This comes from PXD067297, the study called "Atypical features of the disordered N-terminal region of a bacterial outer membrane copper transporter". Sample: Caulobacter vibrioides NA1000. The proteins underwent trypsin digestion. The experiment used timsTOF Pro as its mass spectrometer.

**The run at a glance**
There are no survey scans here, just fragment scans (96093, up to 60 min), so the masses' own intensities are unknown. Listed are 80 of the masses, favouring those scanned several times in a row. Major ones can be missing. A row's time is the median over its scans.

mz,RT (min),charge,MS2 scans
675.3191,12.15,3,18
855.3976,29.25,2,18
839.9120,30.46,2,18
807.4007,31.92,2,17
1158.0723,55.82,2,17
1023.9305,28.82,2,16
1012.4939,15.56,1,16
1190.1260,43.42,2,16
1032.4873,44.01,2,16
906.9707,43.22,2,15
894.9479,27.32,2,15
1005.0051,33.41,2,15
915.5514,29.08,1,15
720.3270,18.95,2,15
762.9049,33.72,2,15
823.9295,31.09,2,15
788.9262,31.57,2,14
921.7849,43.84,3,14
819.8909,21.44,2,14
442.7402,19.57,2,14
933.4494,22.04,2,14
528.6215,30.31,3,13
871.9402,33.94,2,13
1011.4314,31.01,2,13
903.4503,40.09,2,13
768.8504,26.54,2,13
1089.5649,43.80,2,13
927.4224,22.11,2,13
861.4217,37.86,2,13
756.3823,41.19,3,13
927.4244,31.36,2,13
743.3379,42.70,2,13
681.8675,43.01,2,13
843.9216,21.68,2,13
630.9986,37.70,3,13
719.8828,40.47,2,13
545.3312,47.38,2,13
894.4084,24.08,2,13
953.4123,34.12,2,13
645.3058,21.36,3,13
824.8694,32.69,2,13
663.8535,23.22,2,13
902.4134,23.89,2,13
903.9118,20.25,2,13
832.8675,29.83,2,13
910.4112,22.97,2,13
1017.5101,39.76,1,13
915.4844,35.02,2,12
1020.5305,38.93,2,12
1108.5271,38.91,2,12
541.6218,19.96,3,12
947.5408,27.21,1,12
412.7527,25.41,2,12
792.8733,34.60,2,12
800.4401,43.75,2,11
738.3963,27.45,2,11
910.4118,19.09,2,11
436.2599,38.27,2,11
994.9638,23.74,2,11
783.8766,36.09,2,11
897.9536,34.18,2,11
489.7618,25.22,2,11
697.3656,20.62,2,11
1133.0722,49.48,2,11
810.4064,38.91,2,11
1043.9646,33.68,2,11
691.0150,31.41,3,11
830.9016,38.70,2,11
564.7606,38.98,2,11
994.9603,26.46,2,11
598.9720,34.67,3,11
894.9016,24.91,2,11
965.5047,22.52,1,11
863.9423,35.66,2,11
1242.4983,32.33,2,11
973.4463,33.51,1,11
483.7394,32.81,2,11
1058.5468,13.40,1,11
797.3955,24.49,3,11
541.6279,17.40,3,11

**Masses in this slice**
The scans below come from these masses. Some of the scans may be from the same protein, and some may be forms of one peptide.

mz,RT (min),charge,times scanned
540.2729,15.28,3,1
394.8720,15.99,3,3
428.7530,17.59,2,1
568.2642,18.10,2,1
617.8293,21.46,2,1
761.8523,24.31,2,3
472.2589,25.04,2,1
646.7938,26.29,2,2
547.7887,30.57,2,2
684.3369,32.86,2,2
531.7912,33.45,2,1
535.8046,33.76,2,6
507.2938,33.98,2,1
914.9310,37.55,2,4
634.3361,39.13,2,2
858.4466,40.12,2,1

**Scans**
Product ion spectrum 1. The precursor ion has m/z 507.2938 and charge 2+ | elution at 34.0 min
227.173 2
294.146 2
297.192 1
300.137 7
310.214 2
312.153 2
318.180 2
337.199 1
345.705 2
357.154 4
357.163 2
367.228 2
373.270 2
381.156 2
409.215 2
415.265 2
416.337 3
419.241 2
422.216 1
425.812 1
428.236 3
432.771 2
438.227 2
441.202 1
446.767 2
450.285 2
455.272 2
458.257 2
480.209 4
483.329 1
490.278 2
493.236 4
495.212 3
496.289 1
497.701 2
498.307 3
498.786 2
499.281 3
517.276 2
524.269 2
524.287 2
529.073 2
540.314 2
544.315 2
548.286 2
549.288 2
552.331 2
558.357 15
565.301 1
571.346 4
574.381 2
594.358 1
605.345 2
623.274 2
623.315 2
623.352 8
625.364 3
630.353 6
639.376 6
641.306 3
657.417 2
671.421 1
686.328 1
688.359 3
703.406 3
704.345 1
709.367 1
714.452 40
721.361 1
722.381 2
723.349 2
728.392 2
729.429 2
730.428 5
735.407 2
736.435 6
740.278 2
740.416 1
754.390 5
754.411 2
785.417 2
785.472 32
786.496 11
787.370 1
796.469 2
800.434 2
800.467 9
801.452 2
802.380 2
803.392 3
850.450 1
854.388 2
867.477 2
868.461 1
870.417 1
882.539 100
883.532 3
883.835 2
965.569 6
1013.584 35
Leading candidate: MPAGVGQLIK (firm)
Fragment annotation:
m/z 227.173: internal-LI
m/z 300.137: b3
m/z 357.163: b4
m/z 483.329: y4-H2O
m/z 498.786: parent-NH3^2
m/z 558.357: y5
m/z 641.306: b7
m/z 657.417: y6
m/z 714.452: y7
m/z 754.390: b8
m/z 785.472: y8
m/z 850.450: b9-NH3
m/z 867.477: b9
m/z 882.539: y9
m/z 1013.584: parent

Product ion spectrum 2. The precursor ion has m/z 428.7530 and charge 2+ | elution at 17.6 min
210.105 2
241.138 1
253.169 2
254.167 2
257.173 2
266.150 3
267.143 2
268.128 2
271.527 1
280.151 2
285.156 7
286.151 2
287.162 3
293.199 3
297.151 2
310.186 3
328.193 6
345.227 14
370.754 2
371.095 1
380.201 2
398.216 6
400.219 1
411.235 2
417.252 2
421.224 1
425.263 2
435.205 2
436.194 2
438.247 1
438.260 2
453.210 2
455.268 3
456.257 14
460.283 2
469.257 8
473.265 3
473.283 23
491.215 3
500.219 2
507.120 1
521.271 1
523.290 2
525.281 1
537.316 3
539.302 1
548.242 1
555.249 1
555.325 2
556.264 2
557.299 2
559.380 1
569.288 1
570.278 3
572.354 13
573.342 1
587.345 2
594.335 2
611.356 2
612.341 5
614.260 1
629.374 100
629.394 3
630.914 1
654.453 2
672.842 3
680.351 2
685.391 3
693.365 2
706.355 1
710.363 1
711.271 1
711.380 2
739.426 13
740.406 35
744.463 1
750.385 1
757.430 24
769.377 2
Leading candidate: VQGVQGLR (firm)
Fragment annotation:
m/z 267.143: b3-H2O
m/z 268.128: b3-NH3
m/z 285.156: b3
m/z 328.193: y3-NH3
m/z 345.227: y3
m/z 456.257: y4-NH3
m/z 473.283: y4
m/z 555.325: y5-NH3
m/z 572.354: y5
m/z 612.341: y6-NH3
m/z 629.374: y6
m/z 740.406: y7-NH3
m/z 757.430: y7

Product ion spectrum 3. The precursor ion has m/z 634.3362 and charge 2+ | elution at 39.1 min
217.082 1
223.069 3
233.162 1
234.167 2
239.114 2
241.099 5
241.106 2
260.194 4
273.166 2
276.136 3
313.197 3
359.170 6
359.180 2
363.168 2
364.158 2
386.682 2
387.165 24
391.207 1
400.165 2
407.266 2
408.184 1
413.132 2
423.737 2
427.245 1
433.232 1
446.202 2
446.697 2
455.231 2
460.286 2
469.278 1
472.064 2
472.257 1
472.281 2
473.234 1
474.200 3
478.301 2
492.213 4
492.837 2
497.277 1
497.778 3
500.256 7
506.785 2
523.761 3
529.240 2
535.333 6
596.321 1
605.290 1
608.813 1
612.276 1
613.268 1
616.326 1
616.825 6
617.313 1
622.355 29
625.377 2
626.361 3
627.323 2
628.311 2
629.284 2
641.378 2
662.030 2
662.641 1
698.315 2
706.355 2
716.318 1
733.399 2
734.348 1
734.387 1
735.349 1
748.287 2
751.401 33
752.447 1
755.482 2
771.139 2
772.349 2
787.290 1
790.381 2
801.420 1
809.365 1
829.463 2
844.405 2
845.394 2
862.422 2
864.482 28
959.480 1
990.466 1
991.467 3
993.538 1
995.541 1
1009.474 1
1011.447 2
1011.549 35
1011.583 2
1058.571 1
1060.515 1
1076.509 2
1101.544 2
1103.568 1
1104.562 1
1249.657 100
Leading candidate: QQFLESGAFLK (firm)
Fragment annotation:
m/z 217.082: internal-ES
m/z 239.114: b2-H2O
m/z 260.194: y2
m/z 276.136: internal-QF
m/z 363.168: internal-SGAF
m/z 387.165: b3-NH3
m/z 407.266: y3
m/z 423.737: y8-H2O^2
m/z 478.301: y4
m/z 497.277: y9-H2O^2
m/z 500.256: b4-NH3
m/z 622.355: y6
m/z 628.311: b5-H2O
m/z 629.284: b5-NH3
m/z 716.318: b6-NH3
m/z 733.399: y7-H2O
m/z 751.401: y7
m/z 790.381: b7
m/z 864.482: y8
m/z 990.466: b9-H2O
m/z 991.467: b9-NH3
m/z 993.538: y9-H2O
m/z 1011.549: y9
m/z 1103.568: b10-H2O

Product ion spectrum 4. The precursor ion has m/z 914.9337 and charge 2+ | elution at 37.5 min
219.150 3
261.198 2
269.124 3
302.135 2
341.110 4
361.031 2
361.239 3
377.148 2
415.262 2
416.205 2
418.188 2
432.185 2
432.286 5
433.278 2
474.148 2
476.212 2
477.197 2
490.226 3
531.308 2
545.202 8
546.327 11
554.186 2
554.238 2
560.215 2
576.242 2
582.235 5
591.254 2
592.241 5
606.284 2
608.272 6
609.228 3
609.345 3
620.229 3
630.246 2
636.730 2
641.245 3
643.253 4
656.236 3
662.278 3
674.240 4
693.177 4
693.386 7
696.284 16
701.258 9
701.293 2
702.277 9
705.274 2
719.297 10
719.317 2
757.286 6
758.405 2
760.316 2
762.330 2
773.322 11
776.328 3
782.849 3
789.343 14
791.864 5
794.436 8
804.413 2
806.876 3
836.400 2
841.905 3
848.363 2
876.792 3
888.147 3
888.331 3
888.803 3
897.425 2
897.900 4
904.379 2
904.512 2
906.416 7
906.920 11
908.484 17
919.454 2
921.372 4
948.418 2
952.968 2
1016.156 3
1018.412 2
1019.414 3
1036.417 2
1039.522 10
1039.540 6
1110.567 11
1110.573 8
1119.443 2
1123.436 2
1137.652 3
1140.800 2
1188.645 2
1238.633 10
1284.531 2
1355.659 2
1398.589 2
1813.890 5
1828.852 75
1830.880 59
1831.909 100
Leading candidate: FVDNDQAMNTFNATLK (good) / FVDNDQAMNTFNTALK (speculative)
Fragment annotation, assuming the first:
m/z 219.150: a2
m/z 361.239: y3
m/z 415.262: y4-NH3
m/z 432.286: y4
m/z 476.212: b4
m/z 546.327: y5
m/z 693.386: y6
m/z 701.293: b6-H2O
m/z 702.277: b6-NH3
m/z 719.297: b6
m/z 773.322: b7-NH3
m/z 782.849: y14-H2O^2
m/z 791.864: y14^2
m/z 794.436: y7
m/z 906.416: parent-NH3^2
m/z 906.920: parent-NH3^2 isotope
m/z 908.484: y8
m/z 921.372: b8
m/z 1018.412: b9-NH3
m/z 1039.522: y9
m/z 1110.567: y10
m/z 1119.443: b10-NH3
m/z 1238.633: y11
m/z 1828.852: parent

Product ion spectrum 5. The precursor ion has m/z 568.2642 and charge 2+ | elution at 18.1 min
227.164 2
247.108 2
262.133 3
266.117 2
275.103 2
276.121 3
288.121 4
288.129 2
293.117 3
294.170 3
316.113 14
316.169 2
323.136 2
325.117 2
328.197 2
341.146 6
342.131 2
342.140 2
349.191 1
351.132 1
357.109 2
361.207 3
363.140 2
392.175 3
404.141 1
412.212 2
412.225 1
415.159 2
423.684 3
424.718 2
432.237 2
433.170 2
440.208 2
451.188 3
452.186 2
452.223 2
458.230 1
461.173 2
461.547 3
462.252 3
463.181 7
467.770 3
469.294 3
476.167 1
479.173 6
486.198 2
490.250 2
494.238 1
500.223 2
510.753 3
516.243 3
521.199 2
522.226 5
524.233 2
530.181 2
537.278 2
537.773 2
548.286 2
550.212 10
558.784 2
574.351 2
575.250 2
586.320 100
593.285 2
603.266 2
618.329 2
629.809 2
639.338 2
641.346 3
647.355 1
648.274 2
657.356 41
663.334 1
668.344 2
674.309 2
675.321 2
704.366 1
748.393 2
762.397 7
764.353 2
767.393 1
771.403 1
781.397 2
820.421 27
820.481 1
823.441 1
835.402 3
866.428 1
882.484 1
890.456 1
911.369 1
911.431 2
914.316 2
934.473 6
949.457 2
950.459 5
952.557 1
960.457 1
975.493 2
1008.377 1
Leading candidate: DAEYAPGADVK (firm)
Fragment annotation:
m/z 288.121: a3
m/z 316.113: b3
m/z 341.146: internal-PGAD
m/z 361.207: y3
m/z 432.237: y4
m/z 461.173: b4-H2O
m/z 479.173: b4
m/z 510.753: y10^2
m/z 550.212: b5
m/z 586.320: y6
m/z 639.338: y7-H2O
m/z 657.356: y7
m/z 820.421: y8
m/z 949.457: y9

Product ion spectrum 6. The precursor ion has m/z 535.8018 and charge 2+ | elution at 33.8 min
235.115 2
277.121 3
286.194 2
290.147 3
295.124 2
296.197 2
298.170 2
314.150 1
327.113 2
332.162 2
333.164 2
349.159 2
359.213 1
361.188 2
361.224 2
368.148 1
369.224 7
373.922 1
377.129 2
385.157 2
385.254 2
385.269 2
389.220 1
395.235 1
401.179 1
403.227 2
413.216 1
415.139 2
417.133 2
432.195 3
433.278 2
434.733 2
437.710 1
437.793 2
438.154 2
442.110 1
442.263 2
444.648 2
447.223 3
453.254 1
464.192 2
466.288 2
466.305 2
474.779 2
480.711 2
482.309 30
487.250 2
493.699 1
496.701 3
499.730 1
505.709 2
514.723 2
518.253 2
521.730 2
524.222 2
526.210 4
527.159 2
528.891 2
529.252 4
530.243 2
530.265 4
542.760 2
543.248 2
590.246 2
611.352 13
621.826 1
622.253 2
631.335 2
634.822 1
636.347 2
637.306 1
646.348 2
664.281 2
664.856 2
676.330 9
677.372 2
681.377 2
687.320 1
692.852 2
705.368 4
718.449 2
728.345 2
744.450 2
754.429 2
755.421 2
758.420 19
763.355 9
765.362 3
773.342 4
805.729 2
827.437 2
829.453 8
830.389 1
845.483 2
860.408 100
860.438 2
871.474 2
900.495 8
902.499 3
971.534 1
Leading candidate: VAAAFEPPLR (firm)
Fragment annotation:
m/z 361.188: internal-AAAF
m/z 385.254: y3
m/z 482.309: y4
m/z 611.352: y5
m/z 758.420: y6
m/z 829.453: y7
m/z 900.495: y8
m/z 971.534: y9

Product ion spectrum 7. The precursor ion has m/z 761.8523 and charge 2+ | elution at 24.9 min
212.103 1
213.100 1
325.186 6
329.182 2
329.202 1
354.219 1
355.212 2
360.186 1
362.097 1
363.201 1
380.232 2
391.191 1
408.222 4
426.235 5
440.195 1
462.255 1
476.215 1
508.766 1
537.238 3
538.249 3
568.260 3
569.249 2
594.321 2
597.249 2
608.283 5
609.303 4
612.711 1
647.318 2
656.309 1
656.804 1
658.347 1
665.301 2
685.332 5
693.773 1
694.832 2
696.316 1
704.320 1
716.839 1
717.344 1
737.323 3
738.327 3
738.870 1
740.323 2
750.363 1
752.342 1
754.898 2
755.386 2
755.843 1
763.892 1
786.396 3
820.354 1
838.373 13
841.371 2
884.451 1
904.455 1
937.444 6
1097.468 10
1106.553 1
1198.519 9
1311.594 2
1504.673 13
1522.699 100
Leading candidate: PNLTC[Carbamidomethyl]VTEAC[Carbamidomethyl]TTR (firm)
Fragment annotation:
m/z 212.103: b2
m/z 325.186: b3
m/z 329.182: internal-NLT
m/z 360.186: y3-NH3
m/z 408.222: b4-H2O
m/z 426.235: b4
m/z 537.238: y4
m/z 568.260: b5-H2O
m/z 608.283: y5
m/z 656.309: y11^2
m/z 685.332: b6
m/z 704.320: y12-H2O^2
m/z 737.323: y6
m/z 820.354: y7-H2O
m/z 838.373: y7
m/z 937.444: y8
m/z 1097.468: y9
m/z 1198.519: y10
m/z 1311.594: y11
m/z 1522.699: parent

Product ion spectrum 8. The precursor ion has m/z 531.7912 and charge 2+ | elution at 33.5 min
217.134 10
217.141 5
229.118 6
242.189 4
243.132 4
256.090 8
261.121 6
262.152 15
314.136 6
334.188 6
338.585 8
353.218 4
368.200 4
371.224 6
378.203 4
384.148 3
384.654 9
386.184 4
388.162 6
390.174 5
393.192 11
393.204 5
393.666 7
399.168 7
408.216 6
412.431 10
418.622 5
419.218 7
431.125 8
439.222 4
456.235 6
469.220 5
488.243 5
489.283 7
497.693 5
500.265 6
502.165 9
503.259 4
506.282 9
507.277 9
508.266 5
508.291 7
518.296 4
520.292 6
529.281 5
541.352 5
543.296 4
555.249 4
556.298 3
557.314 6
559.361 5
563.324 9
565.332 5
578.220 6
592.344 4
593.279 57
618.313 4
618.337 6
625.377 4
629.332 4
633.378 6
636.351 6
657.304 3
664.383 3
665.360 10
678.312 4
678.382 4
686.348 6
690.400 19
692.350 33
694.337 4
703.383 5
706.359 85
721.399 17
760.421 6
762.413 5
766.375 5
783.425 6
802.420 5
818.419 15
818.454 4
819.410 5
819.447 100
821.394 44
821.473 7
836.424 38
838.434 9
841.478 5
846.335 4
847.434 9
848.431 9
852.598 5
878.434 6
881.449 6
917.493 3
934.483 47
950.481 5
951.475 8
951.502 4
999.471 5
Leading candidate: KLEWLMSR (firm)
Fragment annotation:
m/z 242.189: b2
m/z 262.152: y2
m/z 353.218: b3-H2O
m/z 371.224: b3
m/z 393.192: y3
m/z 506.282: y4
m/z 557.314: b4
m/z 692.350: y5
m/z 783.425: b6-H2O
m/z 821.394: y6
m/z 934.483: y7
Looks chimeric with: DGAQGLLTMR (2+, m/z 531.27): y4 520.292, y5 633.378, y6 690.400, y7 818.454

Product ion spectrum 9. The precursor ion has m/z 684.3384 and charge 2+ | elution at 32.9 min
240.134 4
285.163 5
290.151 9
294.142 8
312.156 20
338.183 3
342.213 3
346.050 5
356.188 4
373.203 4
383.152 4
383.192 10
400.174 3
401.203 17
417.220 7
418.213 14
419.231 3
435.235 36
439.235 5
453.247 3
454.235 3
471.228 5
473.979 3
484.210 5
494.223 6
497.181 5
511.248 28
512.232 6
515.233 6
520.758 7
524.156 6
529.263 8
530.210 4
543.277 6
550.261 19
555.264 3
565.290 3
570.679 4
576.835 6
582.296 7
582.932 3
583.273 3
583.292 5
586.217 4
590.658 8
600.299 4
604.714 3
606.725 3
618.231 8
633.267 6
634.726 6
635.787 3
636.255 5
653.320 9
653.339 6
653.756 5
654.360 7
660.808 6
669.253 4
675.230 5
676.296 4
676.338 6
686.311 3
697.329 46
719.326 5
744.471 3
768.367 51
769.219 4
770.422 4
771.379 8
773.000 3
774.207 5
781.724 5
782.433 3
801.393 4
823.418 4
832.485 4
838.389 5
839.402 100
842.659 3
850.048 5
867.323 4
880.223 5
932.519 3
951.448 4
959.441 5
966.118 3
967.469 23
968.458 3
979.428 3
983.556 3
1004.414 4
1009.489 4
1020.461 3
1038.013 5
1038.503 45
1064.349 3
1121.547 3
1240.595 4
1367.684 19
Leading candidate: ETVAQAAFDPYR (good)
Fragment annotation:
m/z 290.151: internal-AAF
m/z 312.156: b3-H2O
m/z 338.183: y2
m/z 383.192: b4-H2O
m/z 401.203: b4
m/z 418.213: y3-NH3
m/z 435.235: y3
m/z 511.248: b5-H2O
m/z 512.232: b5-NH3
m/z 529.263: b5
m/z 550.261: y4
m/z 582.296: b6-H2O
m/z 583.273: b6-NH3
m/z 600.299: b6
m/z 653.320: b7-H2O
m/z 697.329: y5
m/z 768.367: y6
m/z 839.402: y7
m/z 967.469: y8
m/z 1038.503: y9

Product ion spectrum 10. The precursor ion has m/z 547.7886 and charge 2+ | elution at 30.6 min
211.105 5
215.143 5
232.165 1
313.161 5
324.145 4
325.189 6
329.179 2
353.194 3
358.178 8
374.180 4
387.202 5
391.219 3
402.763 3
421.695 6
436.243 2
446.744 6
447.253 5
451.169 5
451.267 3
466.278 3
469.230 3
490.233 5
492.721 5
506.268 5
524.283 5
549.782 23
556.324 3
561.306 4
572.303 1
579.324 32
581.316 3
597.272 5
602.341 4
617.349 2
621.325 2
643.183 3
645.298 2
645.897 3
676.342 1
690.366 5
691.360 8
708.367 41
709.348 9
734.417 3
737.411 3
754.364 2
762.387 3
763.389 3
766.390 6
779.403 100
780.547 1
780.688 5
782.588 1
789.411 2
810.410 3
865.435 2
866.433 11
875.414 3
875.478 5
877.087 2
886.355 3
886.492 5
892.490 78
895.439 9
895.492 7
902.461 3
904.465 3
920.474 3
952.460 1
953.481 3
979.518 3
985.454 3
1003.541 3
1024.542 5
Leading candidate: AMLAEQIYR (firm)
Fragment annotation:
m/z 387.202: b4
m/z 446.744: y7^2
m/z 451.267: y3
m/z 579.324: y4
m/z 690.366: y5-H2O
m/z 708.367: y5
m/z 762.387: y6-NH3
m/z 779.403: y6
m/z 892.490: y7

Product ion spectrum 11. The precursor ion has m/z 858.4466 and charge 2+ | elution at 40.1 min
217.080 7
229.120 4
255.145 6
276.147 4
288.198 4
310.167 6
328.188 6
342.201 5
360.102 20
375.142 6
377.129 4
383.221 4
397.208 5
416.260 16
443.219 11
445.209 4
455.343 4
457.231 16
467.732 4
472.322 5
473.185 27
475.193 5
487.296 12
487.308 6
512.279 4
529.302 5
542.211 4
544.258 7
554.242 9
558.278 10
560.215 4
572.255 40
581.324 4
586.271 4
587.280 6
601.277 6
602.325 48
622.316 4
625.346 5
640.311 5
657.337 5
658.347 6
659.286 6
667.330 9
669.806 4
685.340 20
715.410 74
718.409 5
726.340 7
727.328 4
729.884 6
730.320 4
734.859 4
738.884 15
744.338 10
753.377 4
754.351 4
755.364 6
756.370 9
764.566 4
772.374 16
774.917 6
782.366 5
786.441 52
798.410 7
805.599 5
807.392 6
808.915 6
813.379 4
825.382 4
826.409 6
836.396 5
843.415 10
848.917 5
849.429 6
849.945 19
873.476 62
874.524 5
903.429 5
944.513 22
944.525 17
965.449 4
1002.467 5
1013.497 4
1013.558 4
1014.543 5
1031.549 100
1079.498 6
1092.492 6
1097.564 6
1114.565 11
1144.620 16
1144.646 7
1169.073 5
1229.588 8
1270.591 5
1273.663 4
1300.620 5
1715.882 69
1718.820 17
Leading candidate: VIDDELSASAIDAQLR (firm)
Fragment annotation:
m/z 229.120: internal-ID
m/z 288.198: y2
m/z 328.188: b3
m/z 360.102: internal-DDE
m/z 416.260: y3
m/z 443.219: b4
m/z 473.185: internal-IDDE
m/z 487.296: y4
m/z 544.258: a5
m/z 554.242: b5-H2O
m/z 572.255: b5
m/z 602.325: y5
m/z 667.330: b6-H2O
m/z 685.340: b6
m/z 715.410: y6
m/z 754.351: b7-H2O
m/z 772.374: b7
m/z 786.441: y7
m/z 808.915: y15^2
m/z 843.415: b8
m/z 849.429: parent-H2O^2
m/z 849.945: parent-NH3^2
m/z 873.476: y8
m/z 944.513: y9
m/z 1031.549: y10
m/z 1114.565: b11
m/z 1144.620: y11
m/z 1229.588: b12
m/z 1273.663: y12
m/z 1300.620: b13
m/z 1715.882: parent

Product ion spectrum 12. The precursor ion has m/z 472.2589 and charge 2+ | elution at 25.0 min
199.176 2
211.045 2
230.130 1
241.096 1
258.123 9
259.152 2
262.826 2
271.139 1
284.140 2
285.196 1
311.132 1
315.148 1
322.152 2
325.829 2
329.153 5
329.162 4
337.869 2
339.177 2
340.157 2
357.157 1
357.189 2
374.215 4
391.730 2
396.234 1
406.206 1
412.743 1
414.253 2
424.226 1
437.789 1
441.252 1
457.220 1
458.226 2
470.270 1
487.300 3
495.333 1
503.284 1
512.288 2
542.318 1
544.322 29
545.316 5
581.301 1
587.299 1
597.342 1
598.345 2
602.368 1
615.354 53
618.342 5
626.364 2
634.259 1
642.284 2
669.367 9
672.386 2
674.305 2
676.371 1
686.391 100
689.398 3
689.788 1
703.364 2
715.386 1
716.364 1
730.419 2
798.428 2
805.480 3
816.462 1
Leading candidate: AWAAGLQAR (firm)
Fragment annotation:
m/z 230.130: a2
m/z 258.123: b2
m/z 329.162: b3
m/z 357.189: y3-NH3
m/z 374.215: y3
m/z 457.220: b5
m/z 470.270: y4-NH3
m/z 487.300: y4
m/z 544.322: y5
m/z 615.354: y6
m/z 669.367: y7-NH3
m/z 686.391: y7

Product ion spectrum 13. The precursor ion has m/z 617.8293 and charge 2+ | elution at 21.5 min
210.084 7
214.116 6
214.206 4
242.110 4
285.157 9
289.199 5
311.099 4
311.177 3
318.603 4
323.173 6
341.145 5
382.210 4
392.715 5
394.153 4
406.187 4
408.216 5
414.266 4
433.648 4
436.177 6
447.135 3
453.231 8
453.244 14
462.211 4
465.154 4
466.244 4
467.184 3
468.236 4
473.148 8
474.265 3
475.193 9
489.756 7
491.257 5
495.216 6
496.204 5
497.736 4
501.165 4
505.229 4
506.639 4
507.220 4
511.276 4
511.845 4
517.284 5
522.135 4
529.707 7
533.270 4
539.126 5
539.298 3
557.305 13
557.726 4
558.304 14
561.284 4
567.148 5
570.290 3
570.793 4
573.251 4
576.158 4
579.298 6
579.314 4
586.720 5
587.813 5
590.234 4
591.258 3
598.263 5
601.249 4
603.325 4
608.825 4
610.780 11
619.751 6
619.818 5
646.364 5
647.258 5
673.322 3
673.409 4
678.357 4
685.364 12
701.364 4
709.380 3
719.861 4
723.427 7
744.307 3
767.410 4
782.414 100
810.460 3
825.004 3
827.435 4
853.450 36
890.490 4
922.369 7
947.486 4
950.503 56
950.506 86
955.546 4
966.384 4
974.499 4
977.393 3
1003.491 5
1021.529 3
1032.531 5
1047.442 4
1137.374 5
Leading candidate: AAAAPAPGAPGDLR (good)
Fragment annotation:
m/z 214.116: b3
m/z 285.157: b4
m/z 323.173: internal-PAPG
m/z 341.145: internal-APGD
m/z 382.210: b5
m/z 453.244: b6
m/z 511.276: y11^2
m/z 539.298: y5-H2O
m/z 557.305: y5
m/z 608.825: parent-H2O^2
m/z 678.357: b9
m/z 685.364: y7
m/z 782.414: y8
m/z 853.450: y9
m/z 950.506: y10
m/z 1021.529: y11

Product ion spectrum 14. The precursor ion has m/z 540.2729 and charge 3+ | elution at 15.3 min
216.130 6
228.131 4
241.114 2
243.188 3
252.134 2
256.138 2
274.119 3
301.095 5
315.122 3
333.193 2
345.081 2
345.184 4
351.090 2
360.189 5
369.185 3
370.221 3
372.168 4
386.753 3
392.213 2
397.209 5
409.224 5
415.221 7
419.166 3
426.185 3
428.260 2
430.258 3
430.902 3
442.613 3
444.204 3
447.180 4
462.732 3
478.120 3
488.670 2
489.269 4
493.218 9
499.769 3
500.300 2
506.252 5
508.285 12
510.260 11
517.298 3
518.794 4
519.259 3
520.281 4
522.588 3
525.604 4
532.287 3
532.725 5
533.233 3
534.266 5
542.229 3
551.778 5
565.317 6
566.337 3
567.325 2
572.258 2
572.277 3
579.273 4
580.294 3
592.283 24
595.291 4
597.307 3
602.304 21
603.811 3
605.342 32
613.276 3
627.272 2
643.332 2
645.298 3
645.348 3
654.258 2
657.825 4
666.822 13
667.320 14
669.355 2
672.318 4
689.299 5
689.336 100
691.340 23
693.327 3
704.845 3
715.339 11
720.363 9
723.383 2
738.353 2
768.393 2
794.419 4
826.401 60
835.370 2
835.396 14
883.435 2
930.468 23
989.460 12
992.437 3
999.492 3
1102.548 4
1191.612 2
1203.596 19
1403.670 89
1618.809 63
Leading candidate: SKAETIYHPVGTC[Carbamidomethyl]R (firm)
Fragment annotation:
m/z 216.130: b2
m/z 397.209: b7^2
m/z 415.221: internal-AETI
m/z 419.166: y3-NH3
m/z 493.218: y4
m/z 534.266: parent-H2O^3
m/z 551.778: y9^2
m/z 592.283: y5
m/z 602.304: y10^2
m/z 657.825: y11-H2O^2
m/z 666.822: y11^2
m/z 667.320: y11^2 isotope
m/z 672.318: y6-NH3
m/z 689.336: y6
m/z 693.327: y12-H2O^2
m/z 826.401: y7
m/z 930.468: b8
m/z 989.460: y8
m/z 1102.548: y9
m/z 1203.596: y10
m/z 1403.670: y12
m/z 1618.809: parent

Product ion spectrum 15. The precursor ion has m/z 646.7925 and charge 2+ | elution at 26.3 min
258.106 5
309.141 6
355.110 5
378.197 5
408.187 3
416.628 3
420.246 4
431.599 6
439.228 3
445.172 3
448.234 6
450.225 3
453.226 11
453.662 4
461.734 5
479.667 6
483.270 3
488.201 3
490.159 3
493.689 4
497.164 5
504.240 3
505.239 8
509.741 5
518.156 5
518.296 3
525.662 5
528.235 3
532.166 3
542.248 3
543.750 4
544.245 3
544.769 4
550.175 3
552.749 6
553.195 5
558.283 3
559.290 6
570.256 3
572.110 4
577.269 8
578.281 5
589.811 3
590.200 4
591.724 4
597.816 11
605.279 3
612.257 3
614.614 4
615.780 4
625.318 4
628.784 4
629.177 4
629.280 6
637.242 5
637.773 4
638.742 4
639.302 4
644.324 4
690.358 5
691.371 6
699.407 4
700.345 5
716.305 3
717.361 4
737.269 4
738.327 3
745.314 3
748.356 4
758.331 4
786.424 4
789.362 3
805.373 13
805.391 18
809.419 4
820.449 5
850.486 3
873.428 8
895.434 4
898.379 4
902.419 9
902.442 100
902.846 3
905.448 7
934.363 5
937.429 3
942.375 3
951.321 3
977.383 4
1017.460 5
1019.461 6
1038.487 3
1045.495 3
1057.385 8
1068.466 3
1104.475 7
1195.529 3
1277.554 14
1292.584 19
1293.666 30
Leading candidate: none found

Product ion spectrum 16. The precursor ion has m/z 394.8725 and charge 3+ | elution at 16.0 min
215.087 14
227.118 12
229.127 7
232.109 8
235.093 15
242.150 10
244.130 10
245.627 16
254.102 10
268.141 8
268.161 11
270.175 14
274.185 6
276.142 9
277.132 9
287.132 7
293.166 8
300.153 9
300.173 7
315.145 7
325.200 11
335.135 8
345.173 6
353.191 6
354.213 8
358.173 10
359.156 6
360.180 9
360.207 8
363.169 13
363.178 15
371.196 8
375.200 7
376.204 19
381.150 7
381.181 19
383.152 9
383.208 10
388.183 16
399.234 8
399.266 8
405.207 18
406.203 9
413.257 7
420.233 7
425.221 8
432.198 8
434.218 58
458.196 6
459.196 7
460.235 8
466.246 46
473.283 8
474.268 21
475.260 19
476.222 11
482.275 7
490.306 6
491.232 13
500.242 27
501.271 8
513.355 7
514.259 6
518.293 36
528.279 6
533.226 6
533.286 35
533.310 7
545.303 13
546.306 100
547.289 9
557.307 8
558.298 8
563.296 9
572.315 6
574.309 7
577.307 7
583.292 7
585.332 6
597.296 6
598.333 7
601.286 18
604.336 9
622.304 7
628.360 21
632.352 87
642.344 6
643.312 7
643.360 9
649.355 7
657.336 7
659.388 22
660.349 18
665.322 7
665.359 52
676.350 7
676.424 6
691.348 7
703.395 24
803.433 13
Leading candidate: HGVSHFITER (good)
Fragment annotation:
m/z 276.142: b3-H2O
m/z 287.132: y2-NH3
m/z 353.191: a4
m/z 363.178: b4-H2O
m/z 381.181: b4
m/z 388.183: y3-NH3
m/z 405.207: y3
m/z 500.242: b5-H2O
m/z 501.271: y4-NH3
m/z 514.259: y9-H2O^2
m/z 518.293: y4
m/z 665.322: b6
m/z 665.359: y5

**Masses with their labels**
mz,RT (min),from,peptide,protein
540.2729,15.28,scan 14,SKAETIYHPVGTC[Carbamidomethyl]R,Choline dehydrogenase (A0A0H3CBD0)
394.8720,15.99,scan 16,HGVSHFITER,Succinate dehydrogenase hydrophobic membrane anchor subunit (A0A0H3CDM8)
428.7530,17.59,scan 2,VQGVQGLR,Choline dehydrogenase (A0A0H3CBD0)
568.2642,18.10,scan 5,DAEYAPGADVK,Choline dehydrogenase (A0A0H3CBD0)
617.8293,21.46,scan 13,AAAAPAPGAPGDLR,cpaM
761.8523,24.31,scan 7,PNLTC[Carbamidomethyl]VTEAC[Carbamidomethyl]TTR,Choline dehydrogenase (A0A0H3CBD0)
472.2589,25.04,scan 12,AWAAGLQAR,cpaM
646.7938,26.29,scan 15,unassigned,-
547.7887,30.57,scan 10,AMLAEQIYR,rlmH
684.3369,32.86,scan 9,ETVAQAAFDPYR,Choline dehydrogenase (A0A0H3CBD0)
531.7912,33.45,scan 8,KLEWLMSR,cpaM
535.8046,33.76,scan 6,VAAAFEPPLR,Nucleotidyltransferase family protein (A0A0H3CBB4)
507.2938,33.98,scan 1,MPAGVGQLIK,Choline dehydrogenase (A0A0H3CBD0)
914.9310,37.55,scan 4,FVDNDQAMNTFNATLK,cpaM
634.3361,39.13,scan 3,QQFLESGAFLK,Choline dehydrogenase (A0A0H3CBD0)
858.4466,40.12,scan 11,VIDDELSASAIDAQLR,cpaM

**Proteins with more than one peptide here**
- Scans 1, 2, 3, 5, 7, 9 and 14: 7 peptides of Choline dehydrogenase (CCNA_02725, A0A0H3CBD0). These scans cover residues 48-57, 211-223, 339-349, 432-454, 465-478 and 495-502 of its 555 residues.
- Scans 4, 8, 11, 12 and 13: 5 peptides of Polysaccharide deacetylase cpaM (cpaM, A0A0H3CCI5). These scans cover residues 12-25, 266-273, 288-303, 330-345 and 373-381 of its 394 residues.